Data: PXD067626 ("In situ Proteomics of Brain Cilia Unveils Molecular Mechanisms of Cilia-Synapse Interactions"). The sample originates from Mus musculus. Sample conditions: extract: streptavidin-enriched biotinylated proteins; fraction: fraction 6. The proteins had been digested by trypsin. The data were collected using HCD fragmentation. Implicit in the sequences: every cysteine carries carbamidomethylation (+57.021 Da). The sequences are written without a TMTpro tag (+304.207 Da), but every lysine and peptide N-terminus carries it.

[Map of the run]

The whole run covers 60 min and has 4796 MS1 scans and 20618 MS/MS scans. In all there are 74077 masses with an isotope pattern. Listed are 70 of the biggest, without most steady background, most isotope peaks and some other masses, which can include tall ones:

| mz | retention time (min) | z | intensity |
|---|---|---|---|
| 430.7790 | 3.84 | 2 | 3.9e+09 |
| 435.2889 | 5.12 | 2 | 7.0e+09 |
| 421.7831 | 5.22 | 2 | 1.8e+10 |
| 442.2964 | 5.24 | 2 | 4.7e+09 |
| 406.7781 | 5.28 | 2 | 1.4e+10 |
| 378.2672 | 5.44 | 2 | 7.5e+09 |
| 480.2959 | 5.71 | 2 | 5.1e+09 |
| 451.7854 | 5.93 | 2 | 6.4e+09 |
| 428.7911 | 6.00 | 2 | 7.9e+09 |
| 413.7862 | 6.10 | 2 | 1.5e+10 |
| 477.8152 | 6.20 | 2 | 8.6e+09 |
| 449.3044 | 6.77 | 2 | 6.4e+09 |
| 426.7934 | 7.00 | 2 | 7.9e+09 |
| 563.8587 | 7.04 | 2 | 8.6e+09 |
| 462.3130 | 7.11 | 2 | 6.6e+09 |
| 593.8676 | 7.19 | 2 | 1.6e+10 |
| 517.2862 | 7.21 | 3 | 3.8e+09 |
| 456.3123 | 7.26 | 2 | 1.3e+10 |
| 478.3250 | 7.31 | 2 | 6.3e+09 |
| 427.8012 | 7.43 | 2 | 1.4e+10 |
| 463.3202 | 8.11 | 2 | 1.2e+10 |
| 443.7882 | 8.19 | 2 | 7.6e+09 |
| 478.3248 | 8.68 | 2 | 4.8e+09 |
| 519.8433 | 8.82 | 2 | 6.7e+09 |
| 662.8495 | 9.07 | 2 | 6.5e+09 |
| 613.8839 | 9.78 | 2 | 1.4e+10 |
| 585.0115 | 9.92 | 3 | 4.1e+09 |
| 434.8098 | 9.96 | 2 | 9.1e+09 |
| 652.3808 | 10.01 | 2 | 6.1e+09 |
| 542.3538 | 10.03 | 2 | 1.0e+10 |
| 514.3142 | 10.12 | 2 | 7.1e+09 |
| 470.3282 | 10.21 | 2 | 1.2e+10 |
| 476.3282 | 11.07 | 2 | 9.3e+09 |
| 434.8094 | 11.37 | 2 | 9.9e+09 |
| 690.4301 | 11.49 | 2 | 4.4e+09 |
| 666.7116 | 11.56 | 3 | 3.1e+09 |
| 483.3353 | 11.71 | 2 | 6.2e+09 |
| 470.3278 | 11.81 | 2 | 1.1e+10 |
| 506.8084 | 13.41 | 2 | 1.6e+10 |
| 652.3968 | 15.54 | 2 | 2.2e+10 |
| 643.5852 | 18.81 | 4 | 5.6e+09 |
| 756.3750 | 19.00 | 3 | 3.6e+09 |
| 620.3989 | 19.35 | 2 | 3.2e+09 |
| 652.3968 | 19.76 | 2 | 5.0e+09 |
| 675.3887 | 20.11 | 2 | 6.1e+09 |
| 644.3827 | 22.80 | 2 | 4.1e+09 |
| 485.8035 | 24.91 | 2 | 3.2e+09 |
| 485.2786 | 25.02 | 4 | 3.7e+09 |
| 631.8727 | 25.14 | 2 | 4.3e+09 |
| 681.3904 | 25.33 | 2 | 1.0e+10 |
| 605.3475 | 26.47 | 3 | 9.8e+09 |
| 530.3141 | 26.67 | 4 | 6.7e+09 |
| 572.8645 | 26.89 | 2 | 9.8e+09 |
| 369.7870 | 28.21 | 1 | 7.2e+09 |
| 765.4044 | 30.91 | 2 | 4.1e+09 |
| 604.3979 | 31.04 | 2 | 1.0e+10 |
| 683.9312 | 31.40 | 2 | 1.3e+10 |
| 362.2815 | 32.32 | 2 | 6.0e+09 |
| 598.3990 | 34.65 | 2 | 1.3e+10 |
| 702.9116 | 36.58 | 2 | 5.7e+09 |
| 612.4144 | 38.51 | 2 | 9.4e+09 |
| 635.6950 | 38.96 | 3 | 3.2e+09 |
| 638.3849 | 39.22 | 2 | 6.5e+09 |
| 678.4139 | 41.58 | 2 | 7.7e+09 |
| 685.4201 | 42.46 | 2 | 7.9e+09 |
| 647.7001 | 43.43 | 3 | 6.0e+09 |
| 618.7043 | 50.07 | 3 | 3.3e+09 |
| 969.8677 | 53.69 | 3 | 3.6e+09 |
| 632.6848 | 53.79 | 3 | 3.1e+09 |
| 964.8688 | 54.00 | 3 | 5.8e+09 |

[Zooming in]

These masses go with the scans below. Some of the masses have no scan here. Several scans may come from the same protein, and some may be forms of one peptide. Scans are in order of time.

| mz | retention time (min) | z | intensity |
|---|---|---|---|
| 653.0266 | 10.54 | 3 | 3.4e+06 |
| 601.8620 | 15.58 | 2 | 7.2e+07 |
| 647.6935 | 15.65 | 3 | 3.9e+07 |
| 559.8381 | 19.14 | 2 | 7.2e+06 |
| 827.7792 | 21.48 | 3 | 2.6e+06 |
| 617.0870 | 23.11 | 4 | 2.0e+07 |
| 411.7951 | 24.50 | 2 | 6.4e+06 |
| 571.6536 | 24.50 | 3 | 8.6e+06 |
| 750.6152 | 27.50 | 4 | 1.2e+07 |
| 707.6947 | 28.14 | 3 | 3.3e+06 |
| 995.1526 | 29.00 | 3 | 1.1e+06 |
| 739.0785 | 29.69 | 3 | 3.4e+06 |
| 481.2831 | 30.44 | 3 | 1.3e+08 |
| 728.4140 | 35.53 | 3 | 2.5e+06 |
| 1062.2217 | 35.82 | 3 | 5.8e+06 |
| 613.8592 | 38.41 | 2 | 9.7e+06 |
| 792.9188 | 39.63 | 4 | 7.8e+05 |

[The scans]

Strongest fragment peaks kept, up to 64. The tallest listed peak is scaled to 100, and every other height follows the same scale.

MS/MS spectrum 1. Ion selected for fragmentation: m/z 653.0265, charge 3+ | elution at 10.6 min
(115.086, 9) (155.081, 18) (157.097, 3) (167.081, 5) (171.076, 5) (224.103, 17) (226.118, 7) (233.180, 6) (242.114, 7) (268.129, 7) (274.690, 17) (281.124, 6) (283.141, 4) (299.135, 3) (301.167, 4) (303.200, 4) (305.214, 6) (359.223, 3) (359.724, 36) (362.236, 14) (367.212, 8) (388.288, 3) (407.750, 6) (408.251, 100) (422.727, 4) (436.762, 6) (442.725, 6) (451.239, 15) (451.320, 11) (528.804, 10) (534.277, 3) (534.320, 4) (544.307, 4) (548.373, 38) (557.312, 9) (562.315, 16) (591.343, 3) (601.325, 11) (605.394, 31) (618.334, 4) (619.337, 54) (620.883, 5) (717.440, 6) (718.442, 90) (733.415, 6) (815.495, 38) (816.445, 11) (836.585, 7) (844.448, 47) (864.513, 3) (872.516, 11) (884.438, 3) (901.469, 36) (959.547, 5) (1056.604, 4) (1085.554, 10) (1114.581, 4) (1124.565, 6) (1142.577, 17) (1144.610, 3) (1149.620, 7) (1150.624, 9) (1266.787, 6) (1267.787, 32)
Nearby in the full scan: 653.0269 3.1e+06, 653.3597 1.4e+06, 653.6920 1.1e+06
Identified fragments: 451.32 y1 +K; 548.37 y2 +P; 274.69 y2^2; 605.39 y3 +G; 303.20 y3^2; 718.44 y4 +P(ox); 359.72 y4^2; 815.50 y5 +P; 408.25 y5^2; 872.52 y6 +G; 436.76 y6^2; 959.55 y7 +S; 1056.60 y8 +P; 528.80 y8^2; 557.31 y9^2 +G; 362.24 b1 +G; 562.32 b3 +P(ox)S; 619.34 b4 +G; 844.45 b6 +PQ; 901.47 b7 +G; 1085.55 b9 +PS; 1142.58 b10 +G; 544.31 b3-H2O; 601.33 b4-H2O; 884.44 b7-NH3; 1124.57 b10-H2O; 534.32 a3; 591.34 a4; 1114.58 a10; 155.08 internal GP; 171.08 internal P(ox)G; 224.10 internal SGP-H2O; 226.12 internal PQ; 242.11 internal SGP; 268.13 internal GPP(ox); 283.14 internal GPQ; 299.14 internal GPSG; 305.21 intact tag
Assignment: GP(ox)SGPQGPSGPP(ox)GPK
Reliability: likely
From: Collagen alpha-1(I) chain (Col1a1, P11087), if the peptide is right

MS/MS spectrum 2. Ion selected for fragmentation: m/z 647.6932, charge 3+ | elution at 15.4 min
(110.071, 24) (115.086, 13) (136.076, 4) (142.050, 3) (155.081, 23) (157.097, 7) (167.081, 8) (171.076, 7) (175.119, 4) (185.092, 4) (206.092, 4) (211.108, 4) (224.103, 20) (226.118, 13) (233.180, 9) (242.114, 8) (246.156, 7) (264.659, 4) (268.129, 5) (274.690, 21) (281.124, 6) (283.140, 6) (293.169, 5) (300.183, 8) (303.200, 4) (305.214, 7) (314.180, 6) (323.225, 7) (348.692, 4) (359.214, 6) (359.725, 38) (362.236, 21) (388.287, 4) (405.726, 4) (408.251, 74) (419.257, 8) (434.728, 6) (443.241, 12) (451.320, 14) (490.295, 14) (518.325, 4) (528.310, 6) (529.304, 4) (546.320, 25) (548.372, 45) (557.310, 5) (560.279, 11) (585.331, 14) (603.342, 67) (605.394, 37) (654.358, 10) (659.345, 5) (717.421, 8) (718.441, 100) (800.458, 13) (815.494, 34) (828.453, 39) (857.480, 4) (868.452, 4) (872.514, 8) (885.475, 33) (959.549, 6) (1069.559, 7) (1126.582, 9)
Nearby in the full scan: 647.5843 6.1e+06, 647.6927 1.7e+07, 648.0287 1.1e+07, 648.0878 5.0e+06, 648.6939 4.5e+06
Identified fragments: 451.32 y1 +K; 548.37 y2 +P; 274.69 y2^2; 605.39 y3 +G; 303.20 y3^2; 718.44 y4 +P(ox); 359.73 y4^2; 815.49 y5 +P; 408.25 y5^2; 872.51 y6 +G; 959.55 y7 +S; 557.31 y9^2 +GP; 362.24 b1 +G; 546.32 b3 +PS; 603.34 b4 +G; 828.45 b6 +PQ; 885.48 b7 +G; 1069.56 b9 +PS; 1126.58 b10 +G; 528.31 b3-H2O; 585.33 b4-H2O; 868.45 b7-NH3; 518.33 a3; 800.46 a6; 857.48 a7; 155.08 internal GP; 157.10 internal PS-CO; 167.08 internal PS-H2O; 171.08 internal P(ox)G; 185.09 internal PS; 211.11 internal PP(ox); 224.10 internal PSG-H2O; 226.12 internal PQ; 242.11 internal PSG; 268.13 internal GPP(ox); 283.14 internal GPQ; 305.21 intact tag
Assignment: GPSGPQGPSGPP(ox)GPK
Reliability: very likely
From: Collagen alpha-1(I) chain (Col1a1, P11087)

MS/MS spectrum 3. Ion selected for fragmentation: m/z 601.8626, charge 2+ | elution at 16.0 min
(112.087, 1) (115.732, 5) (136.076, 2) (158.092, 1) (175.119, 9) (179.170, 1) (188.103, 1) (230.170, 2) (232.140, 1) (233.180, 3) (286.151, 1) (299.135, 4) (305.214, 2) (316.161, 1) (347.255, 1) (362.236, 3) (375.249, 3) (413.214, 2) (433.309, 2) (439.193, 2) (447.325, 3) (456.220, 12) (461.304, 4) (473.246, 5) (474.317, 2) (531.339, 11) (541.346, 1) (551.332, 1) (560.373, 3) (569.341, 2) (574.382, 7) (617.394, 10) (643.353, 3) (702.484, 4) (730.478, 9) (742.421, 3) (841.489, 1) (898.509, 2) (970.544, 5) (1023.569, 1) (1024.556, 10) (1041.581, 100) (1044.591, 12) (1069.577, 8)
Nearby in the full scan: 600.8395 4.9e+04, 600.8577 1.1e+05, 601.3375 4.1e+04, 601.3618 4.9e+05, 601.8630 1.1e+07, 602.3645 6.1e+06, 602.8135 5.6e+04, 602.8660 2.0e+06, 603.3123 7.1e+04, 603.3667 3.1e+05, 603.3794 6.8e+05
Identified fragments: 175.12 y1 +R; 473.25 y4 +P(ox)GQ; 643.35 y6 +GL; 742.42 y7 +V; 841.49 y8 +V; 362.24 b1 +G; 461.30 b2 +V; 560.37 b3 +V; 617.39 b4 +G; 730.48 b5 +L; 158.09 y1-NH3; 286.15 y2-NH3; 456.22 y4-NH3; 433.31 a2; 702.48 a5; 299.14 internal P(ox)GQ; 112.09 immonium R-NH3; 305.21 intact tag
Assignment: GVVGLP(ox)GQR
Reliability: likely
From: Collagen alpha-1(I) chain (Col1a1, P11087), if the peptide is right

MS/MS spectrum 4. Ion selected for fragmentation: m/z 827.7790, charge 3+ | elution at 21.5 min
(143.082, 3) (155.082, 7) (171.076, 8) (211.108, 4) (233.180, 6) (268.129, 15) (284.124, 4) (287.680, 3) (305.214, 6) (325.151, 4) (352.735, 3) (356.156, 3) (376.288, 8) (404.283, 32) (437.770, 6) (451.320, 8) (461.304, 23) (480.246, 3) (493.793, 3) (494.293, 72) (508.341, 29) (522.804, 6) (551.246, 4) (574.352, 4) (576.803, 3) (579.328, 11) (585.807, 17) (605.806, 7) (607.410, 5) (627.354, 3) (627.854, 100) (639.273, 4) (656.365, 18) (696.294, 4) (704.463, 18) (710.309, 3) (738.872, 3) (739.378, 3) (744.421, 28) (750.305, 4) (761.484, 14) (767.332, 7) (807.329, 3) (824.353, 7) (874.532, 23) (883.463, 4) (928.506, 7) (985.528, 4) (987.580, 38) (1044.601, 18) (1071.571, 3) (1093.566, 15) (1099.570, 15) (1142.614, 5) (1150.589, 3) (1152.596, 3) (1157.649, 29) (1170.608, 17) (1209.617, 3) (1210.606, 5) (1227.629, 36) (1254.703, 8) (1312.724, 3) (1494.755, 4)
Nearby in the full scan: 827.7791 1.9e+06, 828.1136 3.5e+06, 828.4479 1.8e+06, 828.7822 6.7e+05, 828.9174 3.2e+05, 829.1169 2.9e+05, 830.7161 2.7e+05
Identified fragments: 451.32 y1 +K; 508.34 y2 +G; 607.41 y3 +V; 704.46 y4 +P; 352.74 y4^2; 761.48 y5 +G; 874.53 y6 +P(ox); 437.77 y6^2; 987.58 y7 +P(ox); 494.29 y7^2; 1044.60 y8 +G; 522.80 y8^2; 1157.65 y9 +P(ox); 579.33 y9^2; 1254.70 y10 +P; 627.85 y10^2; 656.37 y11^2 +G; 404.28 b1 +V; 461.30 b2 +G; 574.35 b3 +P(ox); 744.42 b5 +P(ox)G; 928.51 b7 +PS; 985.53 b8 +G; 1099.57 b9 +N; 1170.61 b10 +A; 1227.63 b11 +G; 1494.76 b14 +PP(ox)G; 1152.60 b10-H2O; 1209.62 b11-H2O; 1210.61 b11-NH3; 376.29 a1; 1071.57 a9; 1142.61 a10; 143.08 internal GP(ox)-CO; 155.08 internal GP; 171.08 internal GP(ox); 211.11 internal PP(ox); 268.13 internal P(ox)GP; 284.12 internal GP(ox)P(ox); 325.15 internal GPP(ox)G; 356.16 internal PSGN; 480.25 internal P(ox)P(ox)GPV; 551.25 internal PP(ox)GP(ox)P(ox)G; 305.21 intact tag
Assignment: VGP(ox)P(ox)GPSGNAGPP(ox)GP(ox)P(ox)GPVGK
Reliability: likely
From: Collagen alpha-1(I) chain (Col1a1, P11087), if the peptide is right

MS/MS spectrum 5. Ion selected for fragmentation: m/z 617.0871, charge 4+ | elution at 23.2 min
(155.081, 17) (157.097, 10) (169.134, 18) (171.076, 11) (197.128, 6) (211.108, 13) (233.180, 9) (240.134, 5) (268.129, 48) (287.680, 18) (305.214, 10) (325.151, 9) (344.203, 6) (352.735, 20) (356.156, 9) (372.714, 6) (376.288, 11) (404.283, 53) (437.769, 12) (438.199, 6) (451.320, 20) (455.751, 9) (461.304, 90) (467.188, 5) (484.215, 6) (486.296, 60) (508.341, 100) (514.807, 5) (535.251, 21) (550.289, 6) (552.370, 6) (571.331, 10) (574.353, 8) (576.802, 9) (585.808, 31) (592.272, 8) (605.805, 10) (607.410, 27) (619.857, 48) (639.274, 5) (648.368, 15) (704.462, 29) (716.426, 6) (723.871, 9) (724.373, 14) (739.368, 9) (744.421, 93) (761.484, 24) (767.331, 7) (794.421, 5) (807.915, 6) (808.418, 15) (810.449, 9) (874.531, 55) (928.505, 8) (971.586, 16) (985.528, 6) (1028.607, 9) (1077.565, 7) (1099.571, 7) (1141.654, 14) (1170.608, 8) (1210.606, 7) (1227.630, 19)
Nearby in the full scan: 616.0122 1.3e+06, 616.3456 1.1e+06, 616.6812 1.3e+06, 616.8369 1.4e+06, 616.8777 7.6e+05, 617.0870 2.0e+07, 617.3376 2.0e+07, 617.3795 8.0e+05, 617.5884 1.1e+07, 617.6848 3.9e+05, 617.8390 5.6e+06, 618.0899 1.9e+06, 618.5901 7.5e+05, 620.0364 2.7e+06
Identified fragments: 451.32 y1 +K; 508.34 y2 +G; 607.41 y3 +V; 704.46 y4 +P; 352.74 y4^2; 761.48 y5 +G; 874.53 y6 +P(ox); 437.77 y6^2; 971.59 y7 +P; 486.30 y7^2; 1028.61 y8 +G; 514.81 y8^2; 1141.65 y9 +P(ox); 571.33 y9^2; 619.86 y10^2 +P; 648.37 y11^2 +G; 404.28 b1 +V; 461.30 b2 +G; 574.35 b3 +P(ox); 744.42 b5 +P(ox)G; 928.51 b7 +PS; 985.53 b8 +G; 1099.57 b9 +N; 1170.61 b10 +A; 1227.63 b11 +G; 1210.61 b11-NH3; 376.29 a1; 716.43 a5; 155.08 internal GP; 157.10 internal VG; 169.13 internal PV-CO; 171.08 internal GP(ox); 197.13 internal PV; 211.11 internal PP(ox); 268.13 internal P(ox)GP; 325.15 internal GPP(ox)G; 356.16 internal PSGN; 438.20 internal P(ox)GPP(ox)G; 484.22 internal PSGNAG; 535.25 internal PP(ox)GPP(ox)G; 305.21 intact tag
Assignment: VGP(ox)P(ox)GPSGNAGPP(ox)GPP(ox)GPVGK
Reliability: likely
From: Collagen alpha-1(I) chain (Col1a1, P11087), if the peptide is right

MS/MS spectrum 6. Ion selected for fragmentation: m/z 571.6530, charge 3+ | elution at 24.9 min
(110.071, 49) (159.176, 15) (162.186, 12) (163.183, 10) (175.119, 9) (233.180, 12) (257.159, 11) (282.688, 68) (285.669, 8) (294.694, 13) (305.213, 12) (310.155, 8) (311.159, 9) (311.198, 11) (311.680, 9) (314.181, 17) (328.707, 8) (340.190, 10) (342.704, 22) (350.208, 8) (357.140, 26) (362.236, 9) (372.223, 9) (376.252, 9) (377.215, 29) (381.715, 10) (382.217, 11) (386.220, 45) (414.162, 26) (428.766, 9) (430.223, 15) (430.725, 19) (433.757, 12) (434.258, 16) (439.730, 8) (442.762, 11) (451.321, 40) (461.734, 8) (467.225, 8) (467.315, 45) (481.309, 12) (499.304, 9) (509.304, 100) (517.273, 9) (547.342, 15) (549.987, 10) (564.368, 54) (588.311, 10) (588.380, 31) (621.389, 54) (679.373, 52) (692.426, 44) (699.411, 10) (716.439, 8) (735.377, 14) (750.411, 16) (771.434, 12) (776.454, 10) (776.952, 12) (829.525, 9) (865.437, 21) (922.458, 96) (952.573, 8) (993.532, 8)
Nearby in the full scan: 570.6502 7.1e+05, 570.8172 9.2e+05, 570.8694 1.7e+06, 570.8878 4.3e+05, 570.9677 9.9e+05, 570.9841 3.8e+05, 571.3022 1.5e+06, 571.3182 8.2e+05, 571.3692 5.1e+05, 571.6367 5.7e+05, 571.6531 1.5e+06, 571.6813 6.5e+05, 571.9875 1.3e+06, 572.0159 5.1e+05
Identified fragments: 451.32 y1 +K; 564.37 y2 +P(ox); 282.69 y2^2; 621.39 y3 +G; 311.20 y3^2; 692.43 y4 +A; 362.24 b1 +G; 509.30 b2 +F; 679.37 b4 +P(ox)G; 750.41 b5 +A; 865.44 b6 +D; 922.46 b7 +G; 547.34 y2-NH3; 481.31 a2; 357.14 internal P(ox)GAD; 414.16 internal P(ox)GADG; 305.21 intact tag
Assignment: GFP(ox)GADGVAGP(ox)K
Reliability: likely
From: Collagen alpha-1(I) chain (Col1a1, P11087), if the peptide is right

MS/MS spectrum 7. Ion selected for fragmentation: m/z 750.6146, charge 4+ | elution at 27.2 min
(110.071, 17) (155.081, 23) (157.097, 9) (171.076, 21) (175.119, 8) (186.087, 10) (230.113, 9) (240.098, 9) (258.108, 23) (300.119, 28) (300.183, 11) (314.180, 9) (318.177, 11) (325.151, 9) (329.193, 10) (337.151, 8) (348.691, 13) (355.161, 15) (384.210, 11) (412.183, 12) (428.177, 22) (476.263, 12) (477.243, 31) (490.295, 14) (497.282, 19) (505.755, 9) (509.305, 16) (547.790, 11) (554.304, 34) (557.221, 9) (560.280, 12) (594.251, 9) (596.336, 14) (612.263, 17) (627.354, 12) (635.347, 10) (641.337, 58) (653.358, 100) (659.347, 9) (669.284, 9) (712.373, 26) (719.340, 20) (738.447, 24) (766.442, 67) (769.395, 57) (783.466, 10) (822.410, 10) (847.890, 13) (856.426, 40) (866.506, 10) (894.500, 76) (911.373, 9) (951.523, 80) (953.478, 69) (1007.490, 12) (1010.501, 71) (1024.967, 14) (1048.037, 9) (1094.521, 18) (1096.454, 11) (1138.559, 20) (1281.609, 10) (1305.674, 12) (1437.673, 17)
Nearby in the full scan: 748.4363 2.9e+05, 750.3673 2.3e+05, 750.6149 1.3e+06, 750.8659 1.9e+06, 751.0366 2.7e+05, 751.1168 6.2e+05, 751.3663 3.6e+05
Identified fragments: 175.12 y1 +R; 329.19 y3 +GP; 497.28 y5 +PA; 554.30 y6 +G; 641.34 y7 +S; 712.37 y8 +A; 769.40 y9 +G; 856.43 y10 +S; 953.48 y11 +P; 477.24 y11^2; 1010.50 y12 +G; 505.76 y12^2; 1138.56 y13 +Q; 1437.67 y16 +P(ox)GE; 719.34 y16^2; 847.89 y19^2 +P(ox)GS; 1024.97 y23^2; 509.31 b2 +GF; 596.34 b3 +S; 653.36 b4 +G; 766.44 b5 +L; 894.50 b6 +Q; 951.52 b7 +G; 1305.67 b11; 635.35 b4-H2O; 738.45 a5; 866.51 a6; 155.08 internal GP; 171.08 internal P(ox)G; 186.09 internal QG; 230.11 internal EQ-CO; 240.10 internal EQ-H2O; 258.11 internal EQ; 300.12 internal P(ox)GE; 325.15 internal GPP(ox)G; 355.16 internal PP(ox)GS; 412.18 internal EQGP; 428.18 internal P(ox)GEQ; 557.22 internal P(ox)GSP(ox)GE
Assignment: GFSGLQGPP(ox)GSP(ox)GSP(ox)GEQGPSGASGPAGPR
Reliability: likely
From: Collagen alpha-1(I) chain (Col1a1, P11087), if the peptide is right

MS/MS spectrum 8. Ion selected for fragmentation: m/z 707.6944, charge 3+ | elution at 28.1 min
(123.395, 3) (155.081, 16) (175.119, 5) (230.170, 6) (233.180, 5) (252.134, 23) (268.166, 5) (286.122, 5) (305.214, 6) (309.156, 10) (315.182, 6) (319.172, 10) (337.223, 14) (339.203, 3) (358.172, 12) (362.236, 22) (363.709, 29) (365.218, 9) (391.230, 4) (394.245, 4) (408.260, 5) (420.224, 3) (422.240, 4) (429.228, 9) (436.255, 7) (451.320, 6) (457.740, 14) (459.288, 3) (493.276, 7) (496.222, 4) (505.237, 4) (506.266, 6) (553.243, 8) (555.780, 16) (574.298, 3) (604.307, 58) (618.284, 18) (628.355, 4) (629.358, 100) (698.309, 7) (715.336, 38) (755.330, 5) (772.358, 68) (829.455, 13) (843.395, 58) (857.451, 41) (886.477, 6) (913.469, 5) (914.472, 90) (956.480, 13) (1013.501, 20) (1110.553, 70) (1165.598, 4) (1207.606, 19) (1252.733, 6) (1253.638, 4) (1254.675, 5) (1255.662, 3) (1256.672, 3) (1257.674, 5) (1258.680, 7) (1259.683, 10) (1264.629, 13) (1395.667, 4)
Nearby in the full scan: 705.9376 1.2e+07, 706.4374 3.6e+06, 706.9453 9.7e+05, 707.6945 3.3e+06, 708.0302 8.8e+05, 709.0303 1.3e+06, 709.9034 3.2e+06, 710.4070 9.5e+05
Identified fragments: 175.12 y1 +R; 319.17 y3 +SG; 505.24 y5 +GE; 618.28 y6 +P(ox); 715.34 y7 +P; 358.17 y7^2; 772.36 y8 +G; 843.40 y9 +A; 956.48 y10 +L; 1013.50 y11 +G; 1110.55 y12 +P; 555.78 y12^2; 1207.61 y13 +P; 604.31 y13^2; 1264.63 y14 +G; 1395.67 y15 +M; 362.24 b1 +G; 459.29 b2 +P; 629.36 b4 +P(ox)G; 857.45 b6 +PM; 914.47 b7 +G; 1165.60 b10 +PPG; 698.31 y7-NH3; 755.33 y8-NH3; 829.46 a6; 886.48 a7; 155.08 internal GP; 252.13 internal GPP; 268.17 internal PGL; 286.12 internal GPM; 309.16 internal GPPG; 339.20 internal PGLA; 365.22 internal PPGL; 436.26 internal PPGLA; 493.28 internal PPGLAG; 496.22 internal PP(ox)GPM; 553.24 internal PP(ox)GPMG; 305.21 intact tag
Assignment: GPP(ox)GPMGPPGLAGPP(ox)GESGR
Reliability: likely
From: Collagen alpha-1(I) chain (Col1a1, P11087), if the peptide is right

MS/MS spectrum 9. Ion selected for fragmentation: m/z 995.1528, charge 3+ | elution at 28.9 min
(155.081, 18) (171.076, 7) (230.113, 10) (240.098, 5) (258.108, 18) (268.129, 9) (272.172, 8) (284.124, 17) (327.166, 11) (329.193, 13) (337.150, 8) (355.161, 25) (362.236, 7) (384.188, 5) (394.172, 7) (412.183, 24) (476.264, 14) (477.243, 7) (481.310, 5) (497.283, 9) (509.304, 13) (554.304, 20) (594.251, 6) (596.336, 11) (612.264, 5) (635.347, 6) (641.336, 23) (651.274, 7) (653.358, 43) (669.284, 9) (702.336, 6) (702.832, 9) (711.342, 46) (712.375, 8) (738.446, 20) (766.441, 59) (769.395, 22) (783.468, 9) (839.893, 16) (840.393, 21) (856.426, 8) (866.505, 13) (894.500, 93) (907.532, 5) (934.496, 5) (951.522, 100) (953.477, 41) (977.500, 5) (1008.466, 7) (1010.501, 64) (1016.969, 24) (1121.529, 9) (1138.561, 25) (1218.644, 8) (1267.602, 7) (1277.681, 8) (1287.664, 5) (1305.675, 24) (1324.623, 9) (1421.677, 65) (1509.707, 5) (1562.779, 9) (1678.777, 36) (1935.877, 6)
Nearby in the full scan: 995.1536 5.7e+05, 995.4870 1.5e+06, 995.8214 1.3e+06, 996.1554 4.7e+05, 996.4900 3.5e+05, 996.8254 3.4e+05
Identified fragments: 272.17 y2 +PR; 329.19 y3 +G; 497.28 y5 +PA; 554.30 y6 +G; 641.34 y7 +S; 712.38 y8 +A; 769.40 y9 +G; 856.43 y10 +S; 953.48 y11 +P; 477.24 y11^2; 1010.50 y12 +G; 1138.56 y13 +Q; 1267.60 y14 +E; 1324.62 y15 +G; 1421.68 y16 +P; 711.34 y16^2; 1678.78 y19 +P(ox)GS; 839.89 y19^2; 1935.88 y22 +P(ox)GS; 1016.97 y23^2 +P; 362.24 b1 +G; 509.30 b2 +F; 596.34 b3 +S; 653.36 b4 +G; 766.44 b5 +L; 894.50 b6 +Q; 951.52 b7 +G; 1218.64 b10 +PP(ox)G; 1305.68 b11 +S; 1562.78 b14 +P(ox)GS; 1121.53 y13-NH3; 702.34 y16-H2O^2; 702.83 y16-NH3^2; 1008.47 y23-NH3^2; 635.35 b4-H2O; 934.50 b7-NH3; 1287.66 b11-H2O; 481.31 a2; 738.45 a5; 866.51 a6; 1277.68 a11; 155.08 internal GP; 171.08 internal P(ox)G; 230.11 internal EQ-CO; 240.10 internal EQ-H2O; 258.11 internal EQ; 268.13 internal GPP(ox); 284.12 internal PGE; 355.16 internal PP(ox)GS; 412.18 internal PGEQ; 840.39 y19^2 iso1
Assignment: GFSGLQGPP(ox)GSP(ox)GSPGEQGPSGASGPAGPR
Reliability: likely
From: Collagen alpha-1(I) chain (Col1a1, P11087), if the peptide is right

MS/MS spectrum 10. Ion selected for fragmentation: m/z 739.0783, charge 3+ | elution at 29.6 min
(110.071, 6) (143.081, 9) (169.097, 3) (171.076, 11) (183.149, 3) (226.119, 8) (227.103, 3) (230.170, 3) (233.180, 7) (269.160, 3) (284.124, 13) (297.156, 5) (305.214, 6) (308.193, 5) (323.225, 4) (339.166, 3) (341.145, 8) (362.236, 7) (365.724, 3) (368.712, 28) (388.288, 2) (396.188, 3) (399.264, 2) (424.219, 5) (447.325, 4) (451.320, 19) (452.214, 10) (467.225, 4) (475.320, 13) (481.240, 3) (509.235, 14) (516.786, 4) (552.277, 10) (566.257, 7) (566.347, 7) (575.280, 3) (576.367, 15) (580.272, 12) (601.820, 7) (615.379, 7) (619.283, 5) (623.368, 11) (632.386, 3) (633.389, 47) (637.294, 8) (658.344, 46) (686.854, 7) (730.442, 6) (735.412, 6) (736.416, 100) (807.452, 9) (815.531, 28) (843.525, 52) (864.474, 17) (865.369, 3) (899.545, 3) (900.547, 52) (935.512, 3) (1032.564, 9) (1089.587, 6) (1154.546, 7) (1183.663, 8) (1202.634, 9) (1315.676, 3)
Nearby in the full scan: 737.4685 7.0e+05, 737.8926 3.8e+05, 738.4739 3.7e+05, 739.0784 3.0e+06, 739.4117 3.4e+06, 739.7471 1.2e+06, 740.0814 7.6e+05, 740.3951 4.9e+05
Identified fragments: 451.32 y1 +K; 566.35 y2 +D; 623.37 y3 +G; 736.42 y4 +P(ox); 368.71 y4^2; 807.45 y5 +A; 864.47 y6 +G; 935.51 y7 +A; 1032.56 y8 +P; 516.79 y8^2; 1089.59 y9 +G; 1202.63 y10 +P(ox); 601.82 y10^2; 1315.68 y11 +P(ox); 658.34 y11^2; 686.85 y12^2 +G; 362.24 b1 +G; 475.32 b2 +L; 576.37 b3 +T; 633.39 b4 +G; 730.44 b5 +P; 843.53 b6 +I; 900.55 b7 +G; 1183.66 b10 +P(ox)P(ox)G; 615.38 b4-H2O; 447.33 a2; 815.53 a6; 143.08 internal GP(ox)-CO; 169.10 internal PA; 171.08 internal GP(ox); 226.12 internal GPA; 227.10 internal P(ox)P(ox); 284.12 internal GP(ox)P(ox); 297.16 internal PAGA; 339.17 internal P(ox)GPA; 341.15 internal GP(ox)P(ox)G; 396.19 internal P(ox)GPAG; 452.21 internal P(ox)P(ox)GPA; 467.23 internal P(ox)GPAGA; 509.24 internal P(ox)P(ox)GPAG; 305.21 intact tag
Assignment: GLTGPIGP(ox)P(ox)GPAGAP(ox)GDK
Reliability: very likely
From: Collagen alpha-1(I) chain (Col1a1, P11087)

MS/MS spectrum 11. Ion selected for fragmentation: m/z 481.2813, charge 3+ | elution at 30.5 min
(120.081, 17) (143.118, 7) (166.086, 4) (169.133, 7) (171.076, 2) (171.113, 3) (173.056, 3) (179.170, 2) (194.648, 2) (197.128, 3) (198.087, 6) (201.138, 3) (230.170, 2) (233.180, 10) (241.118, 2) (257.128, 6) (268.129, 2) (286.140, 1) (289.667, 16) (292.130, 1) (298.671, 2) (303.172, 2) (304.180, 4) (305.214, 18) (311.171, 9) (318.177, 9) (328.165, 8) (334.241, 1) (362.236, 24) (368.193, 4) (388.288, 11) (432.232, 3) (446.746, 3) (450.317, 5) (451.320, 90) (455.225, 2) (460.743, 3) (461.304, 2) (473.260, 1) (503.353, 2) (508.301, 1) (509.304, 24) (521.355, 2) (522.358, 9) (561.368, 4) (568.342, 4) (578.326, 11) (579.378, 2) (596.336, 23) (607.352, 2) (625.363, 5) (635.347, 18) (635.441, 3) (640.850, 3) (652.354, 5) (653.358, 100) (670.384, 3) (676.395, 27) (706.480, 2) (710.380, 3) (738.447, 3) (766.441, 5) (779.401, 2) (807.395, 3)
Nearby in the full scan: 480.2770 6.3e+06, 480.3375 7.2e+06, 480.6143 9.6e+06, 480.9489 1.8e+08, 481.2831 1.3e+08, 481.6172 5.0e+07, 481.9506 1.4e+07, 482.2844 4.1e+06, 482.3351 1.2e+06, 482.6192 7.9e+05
Identified fragments: 451.32 y1 +K; 522.36 y2 +A; 579.38 y3 +G; 676.40 y4 +D(-h2o); 362.24 b1 +G; 509.30 b2 +F; 596.34 b3 +S; 653.36 b4 +G; 766.44 b5 +L; 561.37 y3-H2O; 578.33 b3-H2O; 635.35 b4-H2O; 334.24 a1; 568.34 a3; 625.36 a4; 738.45 a5; 143.12 internal GL-CO; 171.11 internal GL; 268.13 internal GLD(-h2o); 292.13 internal FSG; 120.08 immonium F; 305.21 intact tag
Assignment: GFSGLD(-h2o)GAK
Reliability: very likely
From: Collagen alpha-1(I) chain (Col1a1, P11087)

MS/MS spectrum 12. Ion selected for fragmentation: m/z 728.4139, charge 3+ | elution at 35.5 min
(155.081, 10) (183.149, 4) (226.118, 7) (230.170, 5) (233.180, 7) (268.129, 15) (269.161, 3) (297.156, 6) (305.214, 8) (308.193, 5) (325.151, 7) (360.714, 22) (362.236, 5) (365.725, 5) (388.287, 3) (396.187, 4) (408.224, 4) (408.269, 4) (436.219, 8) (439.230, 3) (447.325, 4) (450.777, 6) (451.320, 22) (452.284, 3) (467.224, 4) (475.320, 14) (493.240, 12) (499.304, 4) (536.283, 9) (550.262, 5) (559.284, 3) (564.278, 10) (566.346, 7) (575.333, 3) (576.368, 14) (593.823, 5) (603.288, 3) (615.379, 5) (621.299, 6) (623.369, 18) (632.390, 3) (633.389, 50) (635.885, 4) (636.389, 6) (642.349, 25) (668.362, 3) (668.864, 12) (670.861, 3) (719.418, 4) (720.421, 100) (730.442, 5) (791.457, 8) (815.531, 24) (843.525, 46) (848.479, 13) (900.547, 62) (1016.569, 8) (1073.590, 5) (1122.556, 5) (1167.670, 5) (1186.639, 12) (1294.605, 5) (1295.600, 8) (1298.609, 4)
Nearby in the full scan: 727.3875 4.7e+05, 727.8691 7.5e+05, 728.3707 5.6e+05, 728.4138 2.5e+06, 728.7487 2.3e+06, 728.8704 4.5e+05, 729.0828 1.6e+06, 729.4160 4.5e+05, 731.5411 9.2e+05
Compared with scan 10, the neutral mass is about 31.99 Da lighter. The peaks in common include that scan's b3, b4, b5, b6, b7, y1, y2 and y3. Moved by the same mass, divided by the ion's charge: that scan's y11^2 to 642.35, y12^2 to 670.86.
Identified fragments: 451.32 y1 +K; 566.35 y2 +D; 623.37 y3 +G; 720.42 y4 +P; 360.71 y4^2; 791.46 y5 +A; 848.48 y6 +G; 1016.57 y8 +PA; 1073.59 y9 +G; 1186.64 y10 +P(ox); 593.82 y10^2; 642.35 y11^2 +P; 670.86 y12^2 +G; 362.24 b1 +G; 475.32 b2 +L; 576.37 b3 +T; 633.39 b4 +G; 730.44 b5 +P; 843.53 b6 +I; 900.55 b7 +G; 1167.67 b10 +PP(ox)G; 615.38 b4-H2O; 447.33 a2; 815.53 a6; 155.08 internal GP; 226.12 internal GPA; 268.13 internal GPP(ox); 297.16 internal PAGA; 325.15 internal GPP(ox)G; 396.19 internal P(ox)GPAG; 436.22 internal PP(ox)GPA; 467.22 internal P(ox)GPAGA; 493.24 internal PP(ox)GPAG; 305.21 intact tag
Assignment: GLTGPIGPP(ox)GPAGAPGDK
Reliability: very likely
From: Collagen alpha-1(I) chain (Col1a1, P11087)

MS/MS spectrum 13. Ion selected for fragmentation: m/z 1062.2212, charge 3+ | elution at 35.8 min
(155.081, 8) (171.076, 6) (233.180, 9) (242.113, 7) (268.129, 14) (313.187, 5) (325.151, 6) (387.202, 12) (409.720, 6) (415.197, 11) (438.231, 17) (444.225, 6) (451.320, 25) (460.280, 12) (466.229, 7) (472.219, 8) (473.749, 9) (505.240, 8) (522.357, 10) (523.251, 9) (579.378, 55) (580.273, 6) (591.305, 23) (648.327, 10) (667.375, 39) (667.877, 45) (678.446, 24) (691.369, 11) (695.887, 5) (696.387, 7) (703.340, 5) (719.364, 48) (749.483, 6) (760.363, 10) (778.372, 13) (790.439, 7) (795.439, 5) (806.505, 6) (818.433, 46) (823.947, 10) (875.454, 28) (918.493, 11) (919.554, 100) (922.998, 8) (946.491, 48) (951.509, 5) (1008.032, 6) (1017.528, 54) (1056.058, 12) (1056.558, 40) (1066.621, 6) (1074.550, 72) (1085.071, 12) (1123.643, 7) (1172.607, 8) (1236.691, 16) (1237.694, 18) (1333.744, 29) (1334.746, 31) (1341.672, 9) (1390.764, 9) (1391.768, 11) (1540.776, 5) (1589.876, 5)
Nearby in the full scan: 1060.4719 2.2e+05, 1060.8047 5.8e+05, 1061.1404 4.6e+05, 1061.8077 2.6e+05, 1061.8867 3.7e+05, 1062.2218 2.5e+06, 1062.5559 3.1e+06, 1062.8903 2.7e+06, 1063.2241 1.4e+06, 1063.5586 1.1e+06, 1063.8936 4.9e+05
Identified fragments: 451.32 y1 +K; 522.36 y2 +A; 579.38 y3 +G; 678.45 y4 +V; 749.48 y5 +A; 806.51 y6 +G; 919.55 y7 +P(ox); 460.28 y7^2; 1066.62 y8 +F; 1123.64 y9 +G; 1236.69 y10 +P(ox); 1333.74 y11 +P; 667.38 y11^2; 1390.76 y12 +G; 695.89 y12^2; 1056.06 y20^2; 591.31 b3 +GND; 648.33 b4 +G; 719.36 b5 +A; 818.43 b6 +V; 875.45 b7 +G; 946.49 b8 +A; 1017.53 b9 +A; 1074.55 b10 +G; 1341.67 b13 +PP(ox)G; 691.37 a5; 790.44 a6; 918.49 a8; 155.08 internal GP; 171.08 internal P(ox)G; 242.11 internal P(ox)GA; 268.13 internal GPP(ox); 325.15 internal GPP(ox)G; 415.20 internal PP(ox)GF; 466.23 internal PP(ox)GPT; 523.25 internal PP(ox)GPTG; 667.88 y11^2 iso1; 696.39 y12^2 iso1; 1237.69 y10 iso1; 1334.75 y11 iso1; 1391.77 y12 iso1
Assignment: GNDGAVGAAGPP(ox)GPTGPTGPP(ox)GFP(ox)GAVGAK
Reliability: likely
From: Collagen alpha-1(I) chain (Col1a1, P11087), if the peptide is right

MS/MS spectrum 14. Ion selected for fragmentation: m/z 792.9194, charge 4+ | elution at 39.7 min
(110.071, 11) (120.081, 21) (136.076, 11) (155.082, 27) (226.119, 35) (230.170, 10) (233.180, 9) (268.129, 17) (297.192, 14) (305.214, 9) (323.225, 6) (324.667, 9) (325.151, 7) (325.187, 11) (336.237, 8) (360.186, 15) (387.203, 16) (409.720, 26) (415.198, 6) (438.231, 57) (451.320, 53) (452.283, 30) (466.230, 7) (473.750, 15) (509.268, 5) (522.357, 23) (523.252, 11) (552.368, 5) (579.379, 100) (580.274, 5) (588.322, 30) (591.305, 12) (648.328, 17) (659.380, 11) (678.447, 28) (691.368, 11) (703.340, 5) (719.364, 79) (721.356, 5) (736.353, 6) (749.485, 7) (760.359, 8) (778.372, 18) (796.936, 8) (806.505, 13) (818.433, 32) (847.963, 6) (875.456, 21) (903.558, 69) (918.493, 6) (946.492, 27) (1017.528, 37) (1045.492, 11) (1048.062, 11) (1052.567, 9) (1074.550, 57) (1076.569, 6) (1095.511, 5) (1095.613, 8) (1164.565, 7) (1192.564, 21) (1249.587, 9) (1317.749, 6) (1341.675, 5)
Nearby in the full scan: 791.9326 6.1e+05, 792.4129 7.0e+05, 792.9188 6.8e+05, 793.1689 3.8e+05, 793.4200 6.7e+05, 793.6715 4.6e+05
Identified fragments: 451.32 y1 +K; 522.36 y2 +A; 579.38 y3 +G; 678.45 y4 +V; 749.49 y5 +A; 806.51 y6 +G; 903.56 y7 +P; 452.28 y7^2; 1317.75 y11; 659.38 y11^2; 1048.06 y20^2; 1076.57 y21^2 +G; 591.31 b3 +GND; 648.33 b4 +G; 719.36 b5 +A; 818.43 b6 +V; 875.46 b7 +G; 946.49 b8 +A; 1017.53 b9 +A; 1074.55 b10 +G; 1341.68 b13 +PP(ox)G; 691.37 a5; 918.49 a8; 155.08 internal GP; 226.12 internal AGP; 268.13 internal GPP(ox); 325.15 internal GPP(ox)G; 325.19 internal PGAV; 415.20 internal PP(ox)GF; 466.23 internal PP(ox)GPT; 523.25 internal PP(ox)GPTG; 120.08 immonium F; 305.21 intact tag
Assignment: GNDGAVGAAGPP(ox)GPTGPTGPP(ox)GFPGAVGAK
Reliability: likely
From: Collagen alpha-1(I) chain (Col1a1, P11087), if the peptide is right

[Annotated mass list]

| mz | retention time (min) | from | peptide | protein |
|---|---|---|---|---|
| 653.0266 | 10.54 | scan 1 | GP(ox)SGPQGPSGPP(ox)GPK (uncertain) | Col1a1, if the peptide is right |
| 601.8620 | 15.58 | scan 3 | GVVGLP(ox)GQR (uncertain) | Col1a1, if the peptide is right |
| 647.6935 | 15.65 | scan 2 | GPSGPQGPSGPP(ox)GPK | Col1a1 |
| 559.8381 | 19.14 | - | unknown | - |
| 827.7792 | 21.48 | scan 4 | VGP(ox)P(ox)GPSGNAGPP(ox)GP(ox)P(ox)GPVGK (uncertain) | Col1a1, if the peptide is right |
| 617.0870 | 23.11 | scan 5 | VGP(ox)P(ox)GPSGNAGPP(ox)GPP(ox)GPVGK (uncertain) | Col1a1, if the peptide is right |
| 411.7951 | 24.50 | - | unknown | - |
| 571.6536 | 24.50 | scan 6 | GFP(ox)GADGVAGP(ox)K (uncertain) | Col1a1, if the peptide is right |
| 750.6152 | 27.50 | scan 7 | GFSGLQGPP(ox)GSP(ox)GSP(ox)GEQGPSGASGPAGPR (uncertain) | Col1a1, if the peptide is right |
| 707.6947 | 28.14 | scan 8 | GPP(ox)GPMGPPGLAGPP(ox)GESGR (uncertain) | Col1a1, if the peptide is right |
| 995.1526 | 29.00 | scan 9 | GFSGLQGPP(ox)GSP(ox)GSPGEQGPSGASGPAGPR (uncertain) | Col1a1, if the peptide is right |
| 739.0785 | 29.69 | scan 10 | GLTGPIGP(ox)P(ox)GPAGAP(ox)GDK | Col1a1 |
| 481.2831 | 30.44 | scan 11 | GFSGLD(-h2o)GAK | Col1a1 |
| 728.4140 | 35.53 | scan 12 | GLTGPIGPP(ox)GPAGAPGDK | Col1a1 |
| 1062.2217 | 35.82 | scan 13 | GNDGAVGAAGPP(ox)GPTGPTGPP(ox)GFP(ox)GAVGAK (uncertain) | Col1a1, if the peptide is right |
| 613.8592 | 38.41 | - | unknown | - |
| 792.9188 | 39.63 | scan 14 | GNDGAVGAAGPP(ox)GPTGPTGPP(ox)GFPGAVGAK (uncertain) | Col1a1, if the peptide is right |

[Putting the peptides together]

- Scans 2, 10, 11 and 12: 3 peptides of Collagen alpha-1(I) chain (Col1a1, P11087). These scans cover residues 258-266, 405-419 and 753-770 of its 1453 residues. Scans 1, 3, 4, 5, 6, 7, 8, 9, 13 and 14 may belong here too.